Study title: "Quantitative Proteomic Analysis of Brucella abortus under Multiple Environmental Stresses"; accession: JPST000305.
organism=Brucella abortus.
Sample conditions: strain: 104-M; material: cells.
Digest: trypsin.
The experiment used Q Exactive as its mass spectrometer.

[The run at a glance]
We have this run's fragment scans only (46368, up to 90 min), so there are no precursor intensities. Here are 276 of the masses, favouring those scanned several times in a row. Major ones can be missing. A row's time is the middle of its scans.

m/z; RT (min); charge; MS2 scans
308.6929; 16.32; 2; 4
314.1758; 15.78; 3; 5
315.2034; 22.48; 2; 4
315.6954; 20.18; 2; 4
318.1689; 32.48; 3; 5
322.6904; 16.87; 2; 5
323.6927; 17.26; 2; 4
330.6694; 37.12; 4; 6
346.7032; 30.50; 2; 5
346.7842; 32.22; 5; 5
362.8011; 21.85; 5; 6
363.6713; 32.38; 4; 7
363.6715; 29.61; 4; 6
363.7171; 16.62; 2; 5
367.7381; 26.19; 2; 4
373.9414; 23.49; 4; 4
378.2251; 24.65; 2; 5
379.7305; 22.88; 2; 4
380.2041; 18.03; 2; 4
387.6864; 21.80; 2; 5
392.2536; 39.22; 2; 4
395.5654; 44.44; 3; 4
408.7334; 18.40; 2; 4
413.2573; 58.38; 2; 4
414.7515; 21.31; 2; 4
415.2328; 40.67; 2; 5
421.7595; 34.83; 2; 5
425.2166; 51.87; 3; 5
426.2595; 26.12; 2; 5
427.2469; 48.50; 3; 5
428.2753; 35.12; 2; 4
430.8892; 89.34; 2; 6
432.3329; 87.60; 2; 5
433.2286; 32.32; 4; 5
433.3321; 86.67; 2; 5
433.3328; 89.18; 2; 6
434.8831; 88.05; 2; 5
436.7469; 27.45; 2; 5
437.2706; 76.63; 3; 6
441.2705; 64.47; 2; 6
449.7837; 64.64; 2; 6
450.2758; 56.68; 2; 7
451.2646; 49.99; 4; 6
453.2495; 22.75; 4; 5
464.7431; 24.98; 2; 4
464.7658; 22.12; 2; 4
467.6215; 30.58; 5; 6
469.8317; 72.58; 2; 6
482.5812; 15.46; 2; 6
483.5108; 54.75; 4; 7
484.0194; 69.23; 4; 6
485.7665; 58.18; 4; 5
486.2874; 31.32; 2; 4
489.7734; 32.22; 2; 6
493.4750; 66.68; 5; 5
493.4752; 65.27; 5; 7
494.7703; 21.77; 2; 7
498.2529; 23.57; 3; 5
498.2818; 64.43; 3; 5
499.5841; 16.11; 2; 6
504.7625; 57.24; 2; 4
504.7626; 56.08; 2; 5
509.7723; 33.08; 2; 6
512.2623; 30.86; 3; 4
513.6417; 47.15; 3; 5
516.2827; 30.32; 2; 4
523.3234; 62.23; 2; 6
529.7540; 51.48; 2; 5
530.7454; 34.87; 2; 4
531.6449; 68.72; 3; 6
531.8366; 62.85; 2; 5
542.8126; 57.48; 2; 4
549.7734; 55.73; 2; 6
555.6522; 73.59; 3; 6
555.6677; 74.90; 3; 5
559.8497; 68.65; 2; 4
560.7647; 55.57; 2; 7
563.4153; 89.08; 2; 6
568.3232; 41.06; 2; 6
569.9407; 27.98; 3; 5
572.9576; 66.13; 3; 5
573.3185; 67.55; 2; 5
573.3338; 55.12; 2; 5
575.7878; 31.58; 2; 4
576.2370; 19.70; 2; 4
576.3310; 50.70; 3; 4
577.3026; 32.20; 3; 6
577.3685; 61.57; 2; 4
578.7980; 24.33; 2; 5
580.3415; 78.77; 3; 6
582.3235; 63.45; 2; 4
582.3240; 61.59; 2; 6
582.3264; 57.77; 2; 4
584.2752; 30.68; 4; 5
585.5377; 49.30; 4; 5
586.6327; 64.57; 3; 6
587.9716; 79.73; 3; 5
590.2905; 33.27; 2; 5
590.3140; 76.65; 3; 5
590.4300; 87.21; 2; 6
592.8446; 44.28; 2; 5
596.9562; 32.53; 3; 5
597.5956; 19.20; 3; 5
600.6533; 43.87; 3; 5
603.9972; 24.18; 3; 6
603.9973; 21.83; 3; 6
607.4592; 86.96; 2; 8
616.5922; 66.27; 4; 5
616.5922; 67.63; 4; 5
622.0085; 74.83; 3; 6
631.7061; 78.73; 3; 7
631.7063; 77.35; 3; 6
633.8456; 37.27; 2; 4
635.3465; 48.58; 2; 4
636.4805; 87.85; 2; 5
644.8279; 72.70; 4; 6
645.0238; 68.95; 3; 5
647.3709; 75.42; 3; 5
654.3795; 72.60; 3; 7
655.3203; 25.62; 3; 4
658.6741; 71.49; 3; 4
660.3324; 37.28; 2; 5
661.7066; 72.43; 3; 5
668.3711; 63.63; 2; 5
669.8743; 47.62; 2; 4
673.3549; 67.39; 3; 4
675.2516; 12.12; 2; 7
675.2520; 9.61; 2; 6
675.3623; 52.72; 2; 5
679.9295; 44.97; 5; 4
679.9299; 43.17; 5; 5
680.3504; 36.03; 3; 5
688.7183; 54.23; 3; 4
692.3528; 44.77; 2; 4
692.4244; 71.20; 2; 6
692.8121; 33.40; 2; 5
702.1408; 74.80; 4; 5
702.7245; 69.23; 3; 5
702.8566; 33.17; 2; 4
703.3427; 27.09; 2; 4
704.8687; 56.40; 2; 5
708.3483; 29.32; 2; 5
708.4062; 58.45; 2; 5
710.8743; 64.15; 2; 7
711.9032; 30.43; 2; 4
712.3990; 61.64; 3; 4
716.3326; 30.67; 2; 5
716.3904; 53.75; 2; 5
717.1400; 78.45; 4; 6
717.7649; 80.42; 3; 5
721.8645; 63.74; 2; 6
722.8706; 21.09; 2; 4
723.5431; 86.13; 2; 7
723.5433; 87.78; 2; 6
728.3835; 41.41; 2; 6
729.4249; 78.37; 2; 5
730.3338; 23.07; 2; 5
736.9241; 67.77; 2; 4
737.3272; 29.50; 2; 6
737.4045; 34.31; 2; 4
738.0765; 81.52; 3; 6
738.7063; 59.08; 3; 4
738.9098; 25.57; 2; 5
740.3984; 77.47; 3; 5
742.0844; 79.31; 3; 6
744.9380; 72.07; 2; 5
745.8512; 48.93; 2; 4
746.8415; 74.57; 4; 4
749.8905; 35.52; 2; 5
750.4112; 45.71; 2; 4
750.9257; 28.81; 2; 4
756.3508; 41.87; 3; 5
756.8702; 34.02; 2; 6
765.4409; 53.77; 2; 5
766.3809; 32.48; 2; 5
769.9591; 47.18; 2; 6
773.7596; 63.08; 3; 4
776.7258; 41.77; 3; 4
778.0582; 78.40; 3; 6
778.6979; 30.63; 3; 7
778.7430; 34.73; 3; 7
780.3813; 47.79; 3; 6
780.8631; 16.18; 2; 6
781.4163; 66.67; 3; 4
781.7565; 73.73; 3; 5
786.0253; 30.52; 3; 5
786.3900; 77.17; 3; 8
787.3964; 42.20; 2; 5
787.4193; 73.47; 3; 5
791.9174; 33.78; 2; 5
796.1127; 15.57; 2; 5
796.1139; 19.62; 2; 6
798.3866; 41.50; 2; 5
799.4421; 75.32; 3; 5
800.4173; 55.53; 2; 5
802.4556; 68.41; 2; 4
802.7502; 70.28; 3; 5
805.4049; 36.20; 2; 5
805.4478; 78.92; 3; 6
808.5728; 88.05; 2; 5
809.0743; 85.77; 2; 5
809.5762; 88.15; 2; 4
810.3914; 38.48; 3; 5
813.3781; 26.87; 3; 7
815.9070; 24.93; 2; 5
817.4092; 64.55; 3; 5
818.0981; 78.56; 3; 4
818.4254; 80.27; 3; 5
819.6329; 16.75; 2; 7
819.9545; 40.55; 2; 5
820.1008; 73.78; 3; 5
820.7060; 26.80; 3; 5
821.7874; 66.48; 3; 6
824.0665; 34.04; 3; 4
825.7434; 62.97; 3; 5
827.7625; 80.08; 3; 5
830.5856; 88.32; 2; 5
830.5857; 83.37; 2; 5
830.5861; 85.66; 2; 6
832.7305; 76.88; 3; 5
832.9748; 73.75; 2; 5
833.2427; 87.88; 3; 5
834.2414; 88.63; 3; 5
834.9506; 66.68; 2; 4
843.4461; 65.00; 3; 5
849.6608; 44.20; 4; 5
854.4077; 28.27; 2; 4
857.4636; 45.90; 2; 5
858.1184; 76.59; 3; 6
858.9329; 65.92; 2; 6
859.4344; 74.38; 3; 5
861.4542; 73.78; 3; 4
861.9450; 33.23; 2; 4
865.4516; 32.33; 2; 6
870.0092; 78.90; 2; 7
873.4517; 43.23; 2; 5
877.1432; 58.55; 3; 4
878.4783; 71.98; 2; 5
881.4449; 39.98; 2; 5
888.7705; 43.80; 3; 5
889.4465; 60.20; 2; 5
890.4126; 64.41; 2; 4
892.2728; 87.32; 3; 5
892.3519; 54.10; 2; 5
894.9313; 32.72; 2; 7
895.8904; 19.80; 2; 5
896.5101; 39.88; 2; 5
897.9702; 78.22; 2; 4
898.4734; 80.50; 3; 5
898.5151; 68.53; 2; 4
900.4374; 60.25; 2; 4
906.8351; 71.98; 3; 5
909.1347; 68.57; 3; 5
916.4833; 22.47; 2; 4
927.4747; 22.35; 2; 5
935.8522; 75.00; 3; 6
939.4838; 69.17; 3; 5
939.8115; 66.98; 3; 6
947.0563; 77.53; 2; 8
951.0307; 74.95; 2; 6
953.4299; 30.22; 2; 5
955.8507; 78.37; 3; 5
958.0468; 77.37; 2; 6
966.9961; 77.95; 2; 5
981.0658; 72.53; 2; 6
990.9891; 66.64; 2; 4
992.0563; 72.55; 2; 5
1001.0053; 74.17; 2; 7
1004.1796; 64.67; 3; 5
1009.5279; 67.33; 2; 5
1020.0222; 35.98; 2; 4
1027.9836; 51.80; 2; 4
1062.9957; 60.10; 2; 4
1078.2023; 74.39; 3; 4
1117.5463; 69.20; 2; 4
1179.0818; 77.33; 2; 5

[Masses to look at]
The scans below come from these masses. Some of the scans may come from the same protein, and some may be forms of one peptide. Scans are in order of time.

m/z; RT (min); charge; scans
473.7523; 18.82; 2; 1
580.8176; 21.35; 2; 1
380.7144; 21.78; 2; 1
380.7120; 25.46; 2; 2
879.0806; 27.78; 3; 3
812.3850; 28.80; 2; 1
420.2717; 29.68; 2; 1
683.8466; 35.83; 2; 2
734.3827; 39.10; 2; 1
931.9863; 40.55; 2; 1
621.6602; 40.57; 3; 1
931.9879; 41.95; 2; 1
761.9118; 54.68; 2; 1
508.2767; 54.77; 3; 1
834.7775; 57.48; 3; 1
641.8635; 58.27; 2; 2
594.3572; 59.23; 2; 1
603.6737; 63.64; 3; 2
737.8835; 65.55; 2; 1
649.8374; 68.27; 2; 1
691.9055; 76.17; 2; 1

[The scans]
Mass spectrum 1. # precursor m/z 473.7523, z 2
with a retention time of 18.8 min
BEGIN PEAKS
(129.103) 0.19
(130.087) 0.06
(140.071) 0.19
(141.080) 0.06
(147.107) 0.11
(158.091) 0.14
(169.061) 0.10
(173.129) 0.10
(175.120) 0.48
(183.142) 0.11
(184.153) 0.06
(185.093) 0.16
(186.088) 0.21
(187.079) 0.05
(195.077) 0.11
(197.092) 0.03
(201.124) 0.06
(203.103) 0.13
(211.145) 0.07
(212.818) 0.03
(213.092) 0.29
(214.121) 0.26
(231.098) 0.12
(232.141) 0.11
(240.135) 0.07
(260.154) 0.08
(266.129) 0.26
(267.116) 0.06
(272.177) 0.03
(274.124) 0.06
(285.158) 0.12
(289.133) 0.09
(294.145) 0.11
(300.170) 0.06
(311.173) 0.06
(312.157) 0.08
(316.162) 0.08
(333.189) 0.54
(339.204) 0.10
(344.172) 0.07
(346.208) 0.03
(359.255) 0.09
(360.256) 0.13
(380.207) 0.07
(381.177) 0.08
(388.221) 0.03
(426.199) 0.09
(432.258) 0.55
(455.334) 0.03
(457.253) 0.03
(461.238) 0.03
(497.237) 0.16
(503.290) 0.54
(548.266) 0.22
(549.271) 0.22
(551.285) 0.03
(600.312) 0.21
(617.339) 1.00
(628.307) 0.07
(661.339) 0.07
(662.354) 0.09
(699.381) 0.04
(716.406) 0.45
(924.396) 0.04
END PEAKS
Fragment ions: 175.120 -> y1, 232.141 -> y2, 333.189 -> y3, 432.258 -> y4, 503.290 -> y5, 617.339 -> y6, 716.406 -> y7, 231.098 -> b2, 158.091 -> y1-NH3, 316.162 -> y3-NH3, 600.312 -> y6-NH3, 300.170 -> y6-H2O++, 699.381 -> y7-NH3, 312.157 -> b3-H2O, 426.199 -> b4-H2O, 497.237 -> b5-H2O, 203.103 -> a2, 173.129 -> internal TV-CO, 186.088 -> internal NA, 201.124 -> internal TV, 214.121 -> internal VN, 285.158 -> internal VNA
Proposed sequence: ETVNAVTGR
Reliability: 0.99
Protein: Acetyltransferase, GNAT family (BruAb1_0912, Q57DK7)

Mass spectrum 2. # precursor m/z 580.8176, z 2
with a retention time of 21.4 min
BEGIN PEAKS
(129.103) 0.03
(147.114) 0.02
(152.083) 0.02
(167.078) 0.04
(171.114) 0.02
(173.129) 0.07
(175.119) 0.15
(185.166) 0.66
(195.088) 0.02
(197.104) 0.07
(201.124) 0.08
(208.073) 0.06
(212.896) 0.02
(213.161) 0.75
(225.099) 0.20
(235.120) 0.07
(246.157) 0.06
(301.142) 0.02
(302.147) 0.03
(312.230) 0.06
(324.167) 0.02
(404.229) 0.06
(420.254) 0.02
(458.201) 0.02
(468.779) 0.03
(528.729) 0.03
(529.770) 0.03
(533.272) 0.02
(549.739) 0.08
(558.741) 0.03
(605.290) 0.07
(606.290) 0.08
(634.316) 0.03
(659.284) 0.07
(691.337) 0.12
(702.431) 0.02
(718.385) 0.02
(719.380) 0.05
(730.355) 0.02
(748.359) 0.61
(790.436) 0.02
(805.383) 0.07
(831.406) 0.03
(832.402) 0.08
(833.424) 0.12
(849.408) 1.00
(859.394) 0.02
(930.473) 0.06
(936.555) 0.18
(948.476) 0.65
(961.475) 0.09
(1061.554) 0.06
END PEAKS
Fragment ions: 175.119 -> y1, 404.229 -> y3, 533.272 -> y4, 634.316 -> y5, 691.337 -> y6, 748.359 -> y7, 849.408 -> y8, 948.476 -> y9, 1061.554 -> y10, 213.161 -> b2, 312.230 -> b3, 730.355 -> y7-H2O, 831.406 -> y8-H2O, 930.473 -> y9-H2O, 185.166 -> a2, 173.129 -> internal VT-CO, 201.124 -> internal VT
Proposed sequence: VLVTGGTETQR
Reliability: 0.99
Protein: Hypothetical transporter (BruAb1_1484, Q57C22)

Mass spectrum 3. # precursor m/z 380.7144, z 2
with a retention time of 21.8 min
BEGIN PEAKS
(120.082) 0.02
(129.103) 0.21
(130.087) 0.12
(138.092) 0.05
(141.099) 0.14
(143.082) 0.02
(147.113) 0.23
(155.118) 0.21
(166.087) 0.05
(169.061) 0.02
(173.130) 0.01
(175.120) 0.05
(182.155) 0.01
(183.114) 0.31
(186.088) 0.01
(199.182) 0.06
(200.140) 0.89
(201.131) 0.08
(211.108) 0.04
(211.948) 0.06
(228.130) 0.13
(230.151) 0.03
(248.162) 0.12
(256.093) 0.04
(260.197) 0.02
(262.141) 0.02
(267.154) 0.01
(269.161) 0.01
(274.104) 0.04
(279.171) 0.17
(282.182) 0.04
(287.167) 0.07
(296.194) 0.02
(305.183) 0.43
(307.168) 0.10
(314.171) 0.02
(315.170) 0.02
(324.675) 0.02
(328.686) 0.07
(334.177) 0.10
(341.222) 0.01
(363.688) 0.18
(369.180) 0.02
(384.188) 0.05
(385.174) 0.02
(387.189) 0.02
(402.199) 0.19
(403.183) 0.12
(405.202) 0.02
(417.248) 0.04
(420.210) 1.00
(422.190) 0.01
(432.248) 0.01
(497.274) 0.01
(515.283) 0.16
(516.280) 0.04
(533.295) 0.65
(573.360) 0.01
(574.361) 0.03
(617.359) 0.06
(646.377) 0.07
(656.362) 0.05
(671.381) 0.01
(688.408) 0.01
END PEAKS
Fragment ions: 147.113 -> y1, 248.162 -> y2, 305.183 -> y3, 420.210 -> y4, 533.295 -> y5, 267.154 -> y5++, 646.377 -> y6, 341.222 -> b3, 129.103 -> y1-H2O, 130.087 -> y1-NH3, 230.151 -> y2-H2O, 402.199 -> y4-H2O, 403.183 -> y4-NH3, 515.283 -> y5-H2O, 211.108 -> b2-NH3, 200.140 -> a2, 256.093 -> internal N(+0.98)GT-H2O, 274.104 -> internal N(+0.98)GT, 387.189 -> internal IN(+0.98)GT
Proposed sequence: NLIN(+0.98)GTK
Reliability: 0.99
Protein: Elongation factor P (efp, P0C103)

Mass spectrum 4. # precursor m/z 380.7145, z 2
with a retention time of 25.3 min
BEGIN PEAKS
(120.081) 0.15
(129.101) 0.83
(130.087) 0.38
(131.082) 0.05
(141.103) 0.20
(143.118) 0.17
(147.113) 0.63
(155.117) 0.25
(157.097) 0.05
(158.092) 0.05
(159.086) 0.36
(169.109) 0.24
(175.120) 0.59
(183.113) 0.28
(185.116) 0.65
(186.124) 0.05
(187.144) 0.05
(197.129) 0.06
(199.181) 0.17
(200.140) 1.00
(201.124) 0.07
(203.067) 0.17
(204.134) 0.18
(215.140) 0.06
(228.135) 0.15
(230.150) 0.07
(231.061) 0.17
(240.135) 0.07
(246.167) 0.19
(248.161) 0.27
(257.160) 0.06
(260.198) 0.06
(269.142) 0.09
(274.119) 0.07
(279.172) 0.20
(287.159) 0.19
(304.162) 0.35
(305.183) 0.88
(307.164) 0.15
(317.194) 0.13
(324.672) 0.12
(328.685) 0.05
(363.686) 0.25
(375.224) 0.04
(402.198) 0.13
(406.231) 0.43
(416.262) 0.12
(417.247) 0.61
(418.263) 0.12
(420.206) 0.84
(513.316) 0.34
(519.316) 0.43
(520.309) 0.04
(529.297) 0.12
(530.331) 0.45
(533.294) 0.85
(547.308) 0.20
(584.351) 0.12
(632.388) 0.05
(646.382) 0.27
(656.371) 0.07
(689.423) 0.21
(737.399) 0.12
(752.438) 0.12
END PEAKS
The same precursor as scan 3, but 4 min later. Recurring here: scan 3's y1, y2, y3, y4, y5 and y6.
Fragment ions: 147.113 -> y1, 248.161 -> y2, 305.183 -> y3, 420.206 -> y4, 533.294 -> y5, 646.382 -> y6, 228.135 -> b2, 130.087 -> y1-NH3, 230.150 -> y2-H2O, 402.198 -> y4-H2O, 200.140 -> a2
Proposed sequence: NLIN(+0.98)GTK
Reliability: 0.99
Protein: Elongation factor P (efp, P0C103)

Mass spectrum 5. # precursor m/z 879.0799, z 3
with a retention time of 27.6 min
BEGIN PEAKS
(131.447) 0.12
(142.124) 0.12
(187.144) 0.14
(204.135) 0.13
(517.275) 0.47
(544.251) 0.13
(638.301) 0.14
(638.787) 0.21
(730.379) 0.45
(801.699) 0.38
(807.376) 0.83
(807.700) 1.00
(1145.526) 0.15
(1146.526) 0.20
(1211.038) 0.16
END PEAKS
Fragment ions: -
Proposed sequence: no peptide assigned

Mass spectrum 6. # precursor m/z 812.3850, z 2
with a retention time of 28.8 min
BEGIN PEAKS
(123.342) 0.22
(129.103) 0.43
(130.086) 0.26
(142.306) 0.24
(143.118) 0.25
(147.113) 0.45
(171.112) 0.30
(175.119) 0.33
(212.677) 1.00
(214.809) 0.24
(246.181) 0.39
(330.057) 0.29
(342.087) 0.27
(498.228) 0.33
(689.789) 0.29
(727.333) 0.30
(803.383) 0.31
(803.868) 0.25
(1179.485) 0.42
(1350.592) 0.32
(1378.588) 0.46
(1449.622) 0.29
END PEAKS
Fragment ions: -
Proposed sequence: no peptide assigned

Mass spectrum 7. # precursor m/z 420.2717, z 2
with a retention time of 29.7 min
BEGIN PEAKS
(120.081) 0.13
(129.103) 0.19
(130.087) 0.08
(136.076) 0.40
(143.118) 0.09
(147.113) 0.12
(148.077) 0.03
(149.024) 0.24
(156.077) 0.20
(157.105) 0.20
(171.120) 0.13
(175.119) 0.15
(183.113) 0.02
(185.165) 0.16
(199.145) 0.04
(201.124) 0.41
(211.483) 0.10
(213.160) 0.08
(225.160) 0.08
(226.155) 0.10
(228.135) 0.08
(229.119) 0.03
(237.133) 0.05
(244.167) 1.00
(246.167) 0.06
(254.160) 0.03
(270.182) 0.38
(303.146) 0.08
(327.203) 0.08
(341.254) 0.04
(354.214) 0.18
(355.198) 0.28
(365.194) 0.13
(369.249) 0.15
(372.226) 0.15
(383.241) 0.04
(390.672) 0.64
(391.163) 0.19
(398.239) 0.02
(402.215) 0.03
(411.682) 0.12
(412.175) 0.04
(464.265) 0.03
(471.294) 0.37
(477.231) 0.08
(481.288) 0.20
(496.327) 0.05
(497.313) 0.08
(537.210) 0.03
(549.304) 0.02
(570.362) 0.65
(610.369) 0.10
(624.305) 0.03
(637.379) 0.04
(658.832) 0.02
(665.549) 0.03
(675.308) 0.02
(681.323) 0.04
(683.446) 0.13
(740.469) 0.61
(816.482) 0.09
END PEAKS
Fragment ions: 147.113 -> y1, 244.167 -> y2, 372.226 -> y3, 129.103 -> y1-H2O, 130.087 -> y1-NH3, 226.155 -> y2-H2O, 354.214 -> y3-H2O, 355.198 -> y3-NH3
Proposed sequence: LILQQPK
Reliability: 0.85
Could also be: other (confidence 0.15)
Protein: Hypothetical transporter (BruAb1_1484, Q57C22)
Probable co-eluting peptide: RPLNVGFSGGEK/3 at m/z 420.90, with 254.160 -> b2, 477.231 -> y5, 481.288 -> b4, 637.379 -> b6, 681.323 -> y7

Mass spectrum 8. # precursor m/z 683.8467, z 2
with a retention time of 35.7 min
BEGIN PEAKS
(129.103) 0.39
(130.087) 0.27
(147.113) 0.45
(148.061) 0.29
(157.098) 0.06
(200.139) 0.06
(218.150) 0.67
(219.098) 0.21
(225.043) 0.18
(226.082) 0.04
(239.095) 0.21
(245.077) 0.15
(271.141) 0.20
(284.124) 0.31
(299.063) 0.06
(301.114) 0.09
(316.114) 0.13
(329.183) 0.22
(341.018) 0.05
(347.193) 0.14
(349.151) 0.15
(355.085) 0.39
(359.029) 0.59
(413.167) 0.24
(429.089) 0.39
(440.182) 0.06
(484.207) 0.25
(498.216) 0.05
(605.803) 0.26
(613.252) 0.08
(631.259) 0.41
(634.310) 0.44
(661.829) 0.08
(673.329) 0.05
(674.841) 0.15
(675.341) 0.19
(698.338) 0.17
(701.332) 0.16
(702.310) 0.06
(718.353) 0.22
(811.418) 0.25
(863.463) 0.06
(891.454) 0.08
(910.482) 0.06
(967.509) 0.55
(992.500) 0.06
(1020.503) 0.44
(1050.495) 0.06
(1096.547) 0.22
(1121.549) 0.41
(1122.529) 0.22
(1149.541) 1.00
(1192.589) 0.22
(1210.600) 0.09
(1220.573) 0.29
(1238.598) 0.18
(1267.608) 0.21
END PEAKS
Fragment ions: -
Proposed sequence: none found

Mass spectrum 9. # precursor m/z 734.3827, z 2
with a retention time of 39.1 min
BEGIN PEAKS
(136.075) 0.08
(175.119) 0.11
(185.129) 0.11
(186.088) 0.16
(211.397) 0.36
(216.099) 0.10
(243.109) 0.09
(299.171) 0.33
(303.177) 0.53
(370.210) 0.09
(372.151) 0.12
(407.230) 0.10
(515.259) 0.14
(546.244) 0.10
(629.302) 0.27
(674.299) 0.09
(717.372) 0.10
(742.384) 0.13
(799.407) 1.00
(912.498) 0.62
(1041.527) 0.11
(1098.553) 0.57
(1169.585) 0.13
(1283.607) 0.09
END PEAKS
Fragment ions: 175.119 -> y1, 303.177 -> y2, 515.259 -> y4, 629.302 -> y5, 742.384 -> y6, 799.407 -> y7, 912.498 -> y8, 1041.527 -> y9, 1098.553 -> y10, 1169.585 -> y11, 185.129 -> b2, 299.171 -> b3, 370.210 -> b4, 186.088 -> internal AN, 243.109 -> internal NAG, 372.151 -> internal NAGE
Proposed sequence: LANAGEIGINPDQR
Reliability: 0.99
Protein: Hypothetical transporter (BruAb1_1484, Q57C22)

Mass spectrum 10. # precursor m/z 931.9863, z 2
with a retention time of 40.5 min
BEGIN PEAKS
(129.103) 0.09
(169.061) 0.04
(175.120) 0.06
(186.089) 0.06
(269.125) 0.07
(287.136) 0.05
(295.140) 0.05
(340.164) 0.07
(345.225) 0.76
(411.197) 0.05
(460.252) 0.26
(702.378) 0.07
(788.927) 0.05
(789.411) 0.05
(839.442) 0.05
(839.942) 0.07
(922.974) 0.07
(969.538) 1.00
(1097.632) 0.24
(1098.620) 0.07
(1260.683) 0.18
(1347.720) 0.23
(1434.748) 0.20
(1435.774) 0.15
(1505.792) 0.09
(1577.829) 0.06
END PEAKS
Fragment ions: 175.120 -> y1, 345.225 -> y3, 460.252 -> y4, 702.378 -> y6, 969.538 -> y9, 1097.632 -> y10, 1260.683 -> y11, 1347.720 -> y12, 1434.748 -> y13, 1505.792 -> y14, 788.927 -> y15++, 839.442 -> y16++, 186.089 -> b2, 287.136 -> b3, 169.061 -> b2-NH3, 269.125 -> b3-H2O, 340.164 -> b4-H2O, 411.197 -> b5-H2O, 922.974 -> precursor-H2O++, 839.942 -> y16++ M+1
Proposed sequence: GQTAASSYKPAVLEN(+0.98)GIR
Reliability: 0.99
Protein: Elongation factor P (efp, P0C103)

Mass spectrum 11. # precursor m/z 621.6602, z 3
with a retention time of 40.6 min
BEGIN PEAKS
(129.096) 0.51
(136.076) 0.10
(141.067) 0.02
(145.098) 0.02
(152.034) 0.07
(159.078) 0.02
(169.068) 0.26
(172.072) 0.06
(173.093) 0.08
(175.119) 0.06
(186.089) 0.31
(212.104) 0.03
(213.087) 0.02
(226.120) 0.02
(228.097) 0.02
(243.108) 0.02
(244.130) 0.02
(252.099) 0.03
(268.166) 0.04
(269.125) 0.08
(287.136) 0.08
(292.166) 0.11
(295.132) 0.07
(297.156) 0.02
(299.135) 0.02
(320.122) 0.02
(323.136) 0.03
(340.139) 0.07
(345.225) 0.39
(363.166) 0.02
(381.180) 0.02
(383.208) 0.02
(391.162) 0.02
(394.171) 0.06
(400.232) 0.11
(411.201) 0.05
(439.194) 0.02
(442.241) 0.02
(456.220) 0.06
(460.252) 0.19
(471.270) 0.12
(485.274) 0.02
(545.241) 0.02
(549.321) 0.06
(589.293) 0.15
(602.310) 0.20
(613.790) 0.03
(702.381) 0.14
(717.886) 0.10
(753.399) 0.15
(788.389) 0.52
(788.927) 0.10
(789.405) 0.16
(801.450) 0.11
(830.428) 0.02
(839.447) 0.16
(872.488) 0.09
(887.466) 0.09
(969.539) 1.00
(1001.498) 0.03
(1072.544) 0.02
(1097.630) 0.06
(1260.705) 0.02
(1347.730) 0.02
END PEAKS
The same neutral mass as scan 10, in a different charge state and at about the same time. Shared peaks include that scan's y4, y6, y9, y10, y11, y12, y15++ and y16++.
Fragment ions: 175.119 -> y1, 345.225 -> y3, 460.252 -> y4, 589.293 -> y5, 702.381 -> y6, 801.450 -> y7, 872.488 -> y8, 969.539 -> y9, 485.274 -> y9++, 1097.630 -> y10, 549.321 -> y10++, 1260.705 -> y11, 1347.730 -> y12, 717.886 -> y13++, 753.399 -> y14++, 788.927 -> y15++, 839.447 -> y16++, 186.089 -> b2, 287.136 -> b3, 788.389 -> b16++, 442.241 -> y4-H2O, 269.125 -> b3-H2O, 411.201 -> b5-H2O, 141.067 -> internal AS-H2O, 145.098 -> internal TA-CO, 159.078 -> internal AS, 173.093 -> internal TA, 226.120 -> internal TAA-H2O, 244.130 -> internal TAA, 268.166 -> internal PAV, 292.166 -> internal YK, 136.076 -> imm(Y)
Proposed sequence: GQTAASSYKPAVLEN(+0.98)GIR
Reliability: 0.99
Protein: Elongation factor P (efp, P0C103)

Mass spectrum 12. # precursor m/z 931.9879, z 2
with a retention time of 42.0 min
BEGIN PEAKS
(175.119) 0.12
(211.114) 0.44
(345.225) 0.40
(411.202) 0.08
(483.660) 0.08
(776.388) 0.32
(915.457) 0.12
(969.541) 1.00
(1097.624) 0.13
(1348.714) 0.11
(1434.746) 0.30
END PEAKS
The same neutral mass as scan 11, in a different charge state. The peaks in common include that scan's y1, y3, y9 and y10.
Fragment ions: 175.119 -> y1, 345.225 -> y3, 969.541 -> y9, 1097.624 -> y10, 1434.746 -> y13, 411.202 -> b5-H2O
Proposed sequence: GQTAASSYKPAVLEN(+0.98)GIR
Reliability: 0.90
Protein: Elongation factor P (efp, P0C103)

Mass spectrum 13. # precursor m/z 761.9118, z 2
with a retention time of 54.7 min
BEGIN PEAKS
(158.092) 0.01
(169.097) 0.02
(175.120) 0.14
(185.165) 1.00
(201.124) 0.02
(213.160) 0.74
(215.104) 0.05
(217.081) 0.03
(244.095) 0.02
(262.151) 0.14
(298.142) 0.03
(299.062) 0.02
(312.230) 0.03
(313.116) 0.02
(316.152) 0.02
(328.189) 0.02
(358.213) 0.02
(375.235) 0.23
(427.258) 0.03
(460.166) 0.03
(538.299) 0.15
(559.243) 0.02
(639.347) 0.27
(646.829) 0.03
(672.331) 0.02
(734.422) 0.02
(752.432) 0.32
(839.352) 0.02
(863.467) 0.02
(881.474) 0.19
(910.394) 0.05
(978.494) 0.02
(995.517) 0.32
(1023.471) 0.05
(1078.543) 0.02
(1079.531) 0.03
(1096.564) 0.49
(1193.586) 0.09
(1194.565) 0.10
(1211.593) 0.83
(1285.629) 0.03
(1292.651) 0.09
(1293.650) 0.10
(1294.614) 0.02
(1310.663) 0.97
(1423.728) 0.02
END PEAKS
Fragment ions: 175.120 -> y1, 262.151 -> y2, 375.235 -> y3, 538.299 -> y4, 639.347 -> y5, 752.432 -> y6, 881.474 -> y7, 995.517 -> y8, 1096.564 -> y9, 1211.593 -> y10, 1310.663 -> y11, 213.160 -> b2, 312.230 -> b3, 427.258 -> b4, 158.092 -> y1-NH3, 358.213 -> y3-NH3, 734.422 -> y6-H2O, 863.467 -> y7-H2O, 978.494 -> y8-NH3, 1079.531 -> y9-NH3, 1193.586 -> y10-H2O, 1194.565 -> y10-NH3, 1292.651 -> y11-H2O, 646.829 -> y11-H2O++, 185.165 -> a2, 201.124 -> internal IS, 215.104 -> internal VD, 217.081 -> internal DT, 244.095 -> internal NE, 298.142 -> internal VDT-H2O, 316.152 -> internal VDT, 328.189 -> internal IVD, 460.166 -> internal DTNE, 1293.650 -> y11-H2O M+1
Proposed sequence: VIVDTNELTYISR
Reliability: 0.99
Protein: Elongation factor P (efp, P0C103)

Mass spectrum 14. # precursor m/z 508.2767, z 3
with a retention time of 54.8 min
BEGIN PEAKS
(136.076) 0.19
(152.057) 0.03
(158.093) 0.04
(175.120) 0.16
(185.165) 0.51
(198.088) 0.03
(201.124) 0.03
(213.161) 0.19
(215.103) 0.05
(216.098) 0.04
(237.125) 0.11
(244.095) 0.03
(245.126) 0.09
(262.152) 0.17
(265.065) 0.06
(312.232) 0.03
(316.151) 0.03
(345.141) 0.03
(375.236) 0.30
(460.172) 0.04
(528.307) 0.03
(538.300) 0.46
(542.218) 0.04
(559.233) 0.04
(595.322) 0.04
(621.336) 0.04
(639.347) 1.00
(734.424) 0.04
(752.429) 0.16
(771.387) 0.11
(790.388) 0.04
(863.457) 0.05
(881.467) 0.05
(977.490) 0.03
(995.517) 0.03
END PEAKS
Same neutral mass as scan 13, in a different charge state and at about the same time. Recurring here: scan 13's y1, y2, y3, y4, y5, y6, y7 and y8.
Fragment ions: 175.120 -> y1, 262.152 -> y2, 375.236 -> y3, 538.300 -> y4, 639.347 -> y5, 752.429 -> y6, 881.467 -> y7, 995.517 -> y8, 213.161 -> b2, 312.232 -> b3, 528.307 -> b5, 771.387 -> b7, 158.093 -> y1-NH3, 245.126 -> y2-NH3, 621.336 -> y5-H2O, 734.424 -> y6-H2O, 863.457 -> y7-H2O, 977.490 -> y8-H2O, 185.165 -> a2, 198.088 -> internal TN-H2O, 201.124 -> internal IS, 215.103 -> internal VD, 216.098 -> internal TN, 244.095 -> internal NE, 316.151 -> internal VDT, 345.141 -> internal TNE, 460.172 -> internal DTNE, 136.076 -> imm(Y)
Proposed sequence: VIVDTNELTYISR
Reliability: 0.99
Protein: Elongation factor P (efp, P0C103)

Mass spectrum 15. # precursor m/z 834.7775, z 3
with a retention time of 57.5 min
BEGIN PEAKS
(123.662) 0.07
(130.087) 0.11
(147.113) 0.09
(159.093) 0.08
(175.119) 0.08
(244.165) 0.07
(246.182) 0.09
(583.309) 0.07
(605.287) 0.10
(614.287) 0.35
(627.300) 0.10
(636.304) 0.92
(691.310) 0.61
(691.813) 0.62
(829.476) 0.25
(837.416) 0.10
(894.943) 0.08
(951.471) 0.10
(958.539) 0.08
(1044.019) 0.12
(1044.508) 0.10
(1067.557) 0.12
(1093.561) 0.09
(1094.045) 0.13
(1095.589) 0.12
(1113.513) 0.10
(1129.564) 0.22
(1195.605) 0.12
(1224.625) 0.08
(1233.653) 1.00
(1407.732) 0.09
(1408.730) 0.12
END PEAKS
Fragment ions: 147.113 -> y1, 246.182 -> y2, 958.539 -> y9, 1095.589 -> y10, 1224.625 -> y11, 583.309 -> b11++, 1407.732 -> b13, 837.416 -> b15++, 1044.019 -> b19++, 1093.561 -> b20++, 130.087 -> y1-NH3, 159.093 -> imm(W), 1408.730 -> b13 M+1
Proposed sequence: IN(+0.98)GNEIRPGNVIEHEGGLWVAVK
Reliability: 0.75
Could also be: INGN(+0.98)EIRPGNVIEHEGGLWVAVK (confidence 0.05); other (confidence 0.20)
The site of the modification is ambiguous.
Protein: Elongation factor P (efp, P0C103), if the peptide is right

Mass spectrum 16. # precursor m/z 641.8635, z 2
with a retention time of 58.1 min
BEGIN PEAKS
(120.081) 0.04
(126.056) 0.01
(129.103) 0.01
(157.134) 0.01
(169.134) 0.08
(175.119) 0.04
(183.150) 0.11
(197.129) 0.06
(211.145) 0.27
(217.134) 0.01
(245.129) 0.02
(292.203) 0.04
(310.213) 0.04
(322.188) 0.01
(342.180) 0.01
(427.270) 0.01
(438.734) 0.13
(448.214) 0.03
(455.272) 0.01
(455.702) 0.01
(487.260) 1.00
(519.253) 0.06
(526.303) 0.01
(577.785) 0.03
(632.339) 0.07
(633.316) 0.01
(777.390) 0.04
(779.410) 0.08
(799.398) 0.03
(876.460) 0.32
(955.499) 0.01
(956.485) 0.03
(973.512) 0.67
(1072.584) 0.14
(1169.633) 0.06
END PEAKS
Fragment ions: 175.119 -> y1, 448.214 -> y4, 519.253 -> y5, 632.339 -> y6, 779.410 -> y7, 876.460 -> y8, 438.734 -> y8++, 973.512 -> y9, 487.260 -> y9++, 1072.584 -> y10, 1169.633 -> y11, 211.145 -> b2, 310.213 -> b3, 955.499 -> y9-H2O, 956.485 -> y9-NH3, 292.203 -> b3-H2O, 183.150 -> a2, 169.134 -> internal PV-CO, 197.129 -> internal PV, 217.134 -> internal PF-CO, 245.129 -> internal PF, 342.180 -> internal PPF, 526.303 -> internal PPFIA, 120.081 -> imm(F)
Proposed sequence: IPVPPFIASGER
Reliability: 0.99
Protein: Elongation factor P (efp, P0C103)

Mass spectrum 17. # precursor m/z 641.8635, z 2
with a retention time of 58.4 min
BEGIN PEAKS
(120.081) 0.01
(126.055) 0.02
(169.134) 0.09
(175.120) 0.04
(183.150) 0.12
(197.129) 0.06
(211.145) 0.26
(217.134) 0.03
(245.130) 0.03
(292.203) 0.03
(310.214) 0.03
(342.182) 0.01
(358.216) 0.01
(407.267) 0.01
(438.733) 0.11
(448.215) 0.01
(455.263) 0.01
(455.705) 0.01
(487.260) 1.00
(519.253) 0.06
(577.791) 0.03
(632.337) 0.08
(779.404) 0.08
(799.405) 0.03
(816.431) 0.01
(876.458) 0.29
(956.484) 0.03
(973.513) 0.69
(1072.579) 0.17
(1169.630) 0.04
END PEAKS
The same precursor as scan 16 and at about the same time. Shared peaks include scan 16's y6, y7, y8, y8++, y9, y9++, y10 and y11.
Fragment ions: 175.120 -> y1, 448.215 -> y4, 519.253 -> y5, 632.337 -> y6, 779.404 -> y7, 876.458 -> y8, 438.733 -> y8++, 973.513 -> y9, 487.260 -> y9++, 1072.579 -> y10, 1169.630 -> y11, 211.145 -> b2, 310.214 -> b3, 407.267 -> b4, 956.484 -> y9-NH3, 292.203 -> b3-H2O, 183.150 -> a2, 169.134 -> internal PV-CO, 197.129 -> internal PV, 217.134 -> internal PF-CO, 245.130 -> internal PF, 342.182 -> internal PPF, 358.216 -> internal PFI, 455.263 -> internal PPFI, 120.081 -> imm(F)
Proposed sequence: IPVPPFIASGER
Reliability: 0.99
Protein: Elongation factor P (efp, P0C103)

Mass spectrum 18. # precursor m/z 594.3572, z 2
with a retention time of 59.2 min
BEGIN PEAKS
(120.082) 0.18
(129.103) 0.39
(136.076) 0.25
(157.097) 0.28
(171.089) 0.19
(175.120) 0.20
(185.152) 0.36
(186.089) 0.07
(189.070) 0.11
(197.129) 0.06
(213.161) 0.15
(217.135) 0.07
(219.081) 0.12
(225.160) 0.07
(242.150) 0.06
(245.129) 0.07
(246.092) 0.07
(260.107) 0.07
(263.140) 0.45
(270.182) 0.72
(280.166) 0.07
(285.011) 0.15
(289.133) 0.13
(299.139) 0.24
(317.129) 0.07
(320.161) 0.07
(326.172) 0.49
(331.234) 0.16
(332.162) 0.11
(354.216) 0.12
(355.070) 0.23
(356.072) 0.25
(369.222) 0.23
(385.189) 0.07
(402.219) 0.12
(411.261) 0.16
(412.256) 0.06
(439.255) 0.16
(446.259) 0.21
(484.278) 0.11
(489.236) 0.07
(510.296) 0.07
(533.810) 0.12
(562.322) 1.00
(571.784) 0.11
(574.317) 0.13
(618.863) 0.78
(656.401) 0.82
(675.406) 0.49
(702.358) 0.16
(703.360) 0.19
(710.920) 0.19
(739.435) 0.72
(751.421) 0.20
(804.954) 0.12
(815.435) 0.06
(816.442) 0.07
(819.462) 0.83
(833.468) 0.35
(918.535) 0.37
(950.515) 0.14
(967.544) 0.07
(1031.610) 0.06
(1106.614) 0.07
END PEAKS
Fragment ions: 331.234 -> y3, 446.259 -> y4, 656.401 -> y6, 819.462 -> y7, 918.535 -> y8, 1031.610 -> y9, 157.097 -> b2, 270.182 -> b3, 129.103 -> a2, 326.172 -> internal PLD, 439.255 -> internal PLDI, 489.236 -> internal YPLD, 510.296 -> internal PLDIA, 136.076 -> imm(Y)
Proposed sequence: GVIVYPLDIAK
Reliability: 0.99
Protein: Hypothetical transporter (BruAb1_1484, Q57C22)

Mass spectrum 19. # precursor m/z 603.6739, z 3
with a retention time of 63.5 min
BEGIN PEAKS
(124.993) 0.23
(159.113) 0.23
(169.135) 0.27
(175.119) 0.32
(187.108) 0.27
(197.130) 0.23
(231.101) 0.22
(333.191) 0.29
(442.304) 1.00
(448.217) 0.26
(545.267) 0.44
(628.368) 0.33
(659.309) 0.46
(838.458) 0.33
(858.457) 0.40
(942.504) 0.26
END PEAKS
Fragment ions: 442.304 -> y4, 628.368 -> y6, 858.457 -> y8, 838.458 -> b8
Proposed sequence: LPDQVTLAITEADPVVK
Reliability: 0.90
Protein: Elongation factor P (efp, P0C103)
Probable co-eluting peptide: SVVEQAAIAGLLNPDASR/3 at m/z 604.33, with 175.119 -> y1, 187.108 -> b2, 333.191 -> y3, 448.217 -> y4, 545.267 -> y5, 659.309 -> y6, 942.504 -> y9

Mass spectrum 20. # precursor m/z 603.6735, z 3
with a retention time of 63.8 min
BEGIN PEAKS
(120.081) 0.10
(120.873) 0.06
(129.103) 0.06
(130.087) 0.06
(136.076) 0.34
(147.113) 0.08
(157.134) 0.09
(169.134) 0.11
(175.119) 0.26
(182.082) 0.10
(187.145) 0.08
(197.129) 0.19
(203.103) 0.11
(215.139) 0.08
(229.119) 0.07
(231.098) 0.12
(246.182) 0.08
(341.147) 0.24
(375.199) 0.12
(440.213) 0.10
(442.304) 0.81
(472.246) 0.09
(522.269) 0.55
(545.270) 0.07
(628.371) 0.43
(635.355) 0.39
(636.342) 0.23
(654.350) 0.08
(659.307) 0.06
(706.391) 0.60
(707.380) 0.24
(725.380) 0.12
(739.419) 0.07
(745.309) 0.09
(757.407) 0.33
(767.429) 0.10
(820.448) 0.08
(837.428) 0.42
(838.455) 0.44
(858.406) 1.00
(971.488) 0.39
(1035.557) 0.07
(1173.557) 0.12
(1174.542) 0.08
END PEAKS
The same precursor as scan 19 and at about the same time. Shared peaks include that scan's b8, y4 and y6.
Fragment ions: 147.113 -> y1, 246.182 -> y2, 442.304 -> y4, 628.371 -> y6, 757.407 -> y7, 654.350 -> b6, 767.429 -> b7, 838.455 -> b8, 129.103 -> y1-H2O, 130.087 -> y1-NH3, 636.342 -> b6-H2O, 820.448 -> b8-H2O, 1035.557 -> b10-NH3, 341.147 -> internal PDQ, 440.213 -> internal PDQV
Proposed sequence: LPDQVTLAITEADPVVK
Reliability: 0.99
Protein: Elongation factor P (efp, P0C103)
Probable co-eluting peptide: LTDREQDIMAIFAER/3 at m/z 603.31, with 175.119 -> y1, 215.139 -> b2, 375.199 -> y3, 522.269 -> y4, 635.355 -> y5, 706.391 -> y6, 837.428 -> y7, 971.488 -> b8, 1173.557 -> b10

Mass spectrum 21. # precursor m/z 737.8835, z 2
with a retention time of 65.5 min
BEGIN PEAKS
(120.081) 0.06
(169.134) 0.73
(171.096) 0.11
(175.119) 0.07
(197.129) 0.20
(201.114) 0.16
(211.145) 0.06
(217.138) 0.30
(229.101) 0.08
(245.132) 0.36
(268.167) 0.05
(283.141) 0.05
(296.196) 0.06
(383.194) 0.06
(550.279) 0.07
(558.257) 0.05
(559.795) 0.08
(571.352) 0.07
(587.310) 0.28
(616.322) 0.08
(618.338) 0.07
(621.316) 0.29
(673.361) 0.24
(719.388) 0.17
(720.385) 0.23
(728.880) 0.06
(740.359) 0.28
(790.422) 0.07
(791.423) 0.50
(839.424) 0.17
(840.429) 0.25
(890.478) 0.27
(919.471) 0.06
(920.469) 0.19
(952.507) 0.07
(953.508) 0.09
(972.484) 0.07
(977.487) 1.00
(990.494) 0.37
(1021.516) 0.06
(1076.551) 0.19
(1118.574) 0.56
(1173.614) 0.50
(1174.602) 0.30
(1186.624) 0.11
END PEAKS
Fragment ions: 175.119 -> y1, 550.279 -> y4, 621.316 -> y5, 720.385 -> y6, 791.423 -> y7, 920.469 -> y8, 977.487 -> y9, 1076.551 -> y10, 1173.614 -> y11, 587.310 -> y11++, 728.880 -> precursor-H2O++, 383.194 -> internal PVGE, 120.081 -> imm(F)
Proposed sequence: IGMPVGEAVAFMPR
Reliability: 0.99
Protein: Hypothetical transporter (BruAb1_1484, Q57C22)

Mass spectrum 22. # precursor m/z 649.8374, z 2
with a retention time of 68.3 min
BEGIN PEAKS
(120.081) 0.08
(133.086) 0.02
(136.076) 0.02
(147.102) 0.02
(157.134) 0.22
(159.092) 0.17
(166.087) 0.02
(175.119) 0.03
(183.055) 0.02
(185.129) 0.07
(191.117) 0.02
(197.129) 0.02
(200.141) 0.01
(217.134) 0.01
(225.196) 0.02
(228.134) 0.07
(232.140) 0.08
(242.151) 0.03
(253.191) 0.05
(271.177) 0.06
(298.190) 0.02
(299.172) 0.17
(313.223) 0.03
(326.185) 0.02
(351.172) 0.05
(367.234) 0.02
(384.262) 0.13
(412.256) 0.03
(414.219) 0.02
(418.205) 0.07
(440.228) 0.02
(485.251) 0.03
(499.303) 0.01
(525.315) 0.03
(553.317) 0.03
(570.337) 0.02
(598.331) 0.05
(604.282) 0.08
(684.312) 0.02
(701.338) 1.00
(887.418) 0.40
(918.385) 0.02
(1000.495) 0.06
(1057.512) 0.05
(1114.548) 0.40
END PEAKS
Fragment ions: 175.119 -> y1, 232.140 -> y2, 418.205 -> y4, 604.282 -> y5, 701.338 -> y6, 351.172 -> y6++, 887.418 -> y7, 1000.495 -> y8, 1057.512 -> y9, 1114.548 -> y10, 185.129 -> b2, 242.151 -> b3, 299.172 -> b4, 412.256 -> b5, 598.331 -> b6, 684.312 -> y6-NH3, 157.134 -> a2, 271.177 -> a4, 384.262 -> a5, 570.337 -> a6, 228.134 -> internal LGG, 159.092 -> imm(W)
Proposed sequence: ALGGLWPWGEGR
Reliability: 0.99
Protein: Hypothetical transporter (BruAb1_1484, Q57C22)

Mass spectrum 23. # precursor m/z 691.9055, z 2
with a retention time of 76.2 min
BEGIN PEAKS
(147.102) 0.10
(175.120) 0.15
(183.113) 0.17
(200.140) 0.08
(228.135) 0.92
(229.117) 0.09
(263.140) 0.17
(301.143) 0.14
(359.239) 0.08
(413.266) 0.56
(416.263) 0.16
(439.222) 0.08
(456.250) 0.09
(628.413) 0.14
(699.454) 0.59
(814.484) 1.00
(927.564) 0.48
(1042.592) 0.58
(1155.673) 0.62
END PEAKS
Fragment ions: 175.120 -> y1, 359.239 -> y3, 416.263 -> y4, 628.413 -> y6, 699.454 -> y7, 814.484 -> y8, 927.564 -> y9, 1042.592 -> y10, 1155.673 -> y11, 228.135 -> b2, 456.250 -> b4, 439.222 -> b4-NH3, 200.140 -> a2, 229.117 -> internal LD
Proposed sequence: LNLDIDAVLGAIR
Reliability: 0.99
Protein: Hypothetical transporter (BruAb1_1484, Q57C22)

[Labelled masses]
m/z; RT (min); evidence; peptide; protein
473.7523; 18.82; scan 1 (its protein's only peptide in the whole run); ETVNAVTGR; Acetyltransferase, GNAT family (Q57DK7) (rests on one peptide)
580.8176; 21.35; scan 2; VLVTGGTETQR; Hypothetical transporter (Q57C22)
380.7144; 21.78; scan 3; NLIN(+0.98)GTK; efp
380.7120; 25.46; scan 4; NLIN(+0.98)GTK; efp
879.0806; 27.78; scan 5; unassigned; -
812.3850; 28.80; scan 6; unassigned; -
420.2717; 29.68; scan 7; LILQQPK; Hypothetical transporter (Q57C22)
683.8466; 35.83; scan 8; unassigned; -
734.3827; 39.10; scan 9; LANAGEIGINPDQR; Hypothetical transporter (Q57C22)
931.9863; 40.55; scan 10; GQTAASSYKPAVLEN(+0.98)GIR; efp
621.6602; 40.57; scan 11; GQTAASSYKPAVLEN(+0.98)GIR; efp
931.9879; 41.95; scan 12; GQTAASSYKPAVLEN(+0.98)GIR; efp
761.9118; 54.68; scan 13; VIVDTNELTYISR; efp
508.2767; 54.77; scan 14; VIVDTNELTYISR; efp
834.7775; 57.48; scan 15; IN(+0.98)GNEIRPGNVIEHEGGLWVAVK (uncertain); efp, if the peptide is right
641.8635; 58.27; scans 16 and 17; IPVPPFIASGER; efp
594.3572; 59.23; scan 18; GVIVYPLDIAK; Hypothetical transporter (Q57C22)
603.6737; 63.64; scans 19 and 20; LPDQVTLAITEADPVVK; efp
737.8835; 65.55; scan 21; IGMPVGEAVAFMPR; Hypothetical transporter (Q57C22)
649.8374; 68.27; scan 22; ALGGLWPWGEGR; Hypothetical transporter (Q57C22)
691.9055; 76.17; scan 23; LNLDIDAVLGAIR; Hypothetical transporter (Q57C22)

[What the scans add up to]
- Scans 2, 7, 9, 18, 21, 22 and 23: 7 peptides of Hypothetical transporter (BruAb1_1484, Q57C22). These scans cover residues 162-175, 293-305, 440-450, 456-481, 492-502 and 547-553 of its 621 residues.
- Scans 3, 4, 10, 11, 12, 13, 14, 16, 17, 19 and 20: 5 peptides of Elongation factor P (efp, P0C103). These scans cover residues 44-50 and 126-185 of its 186 residues. Scan 15 may belong here too.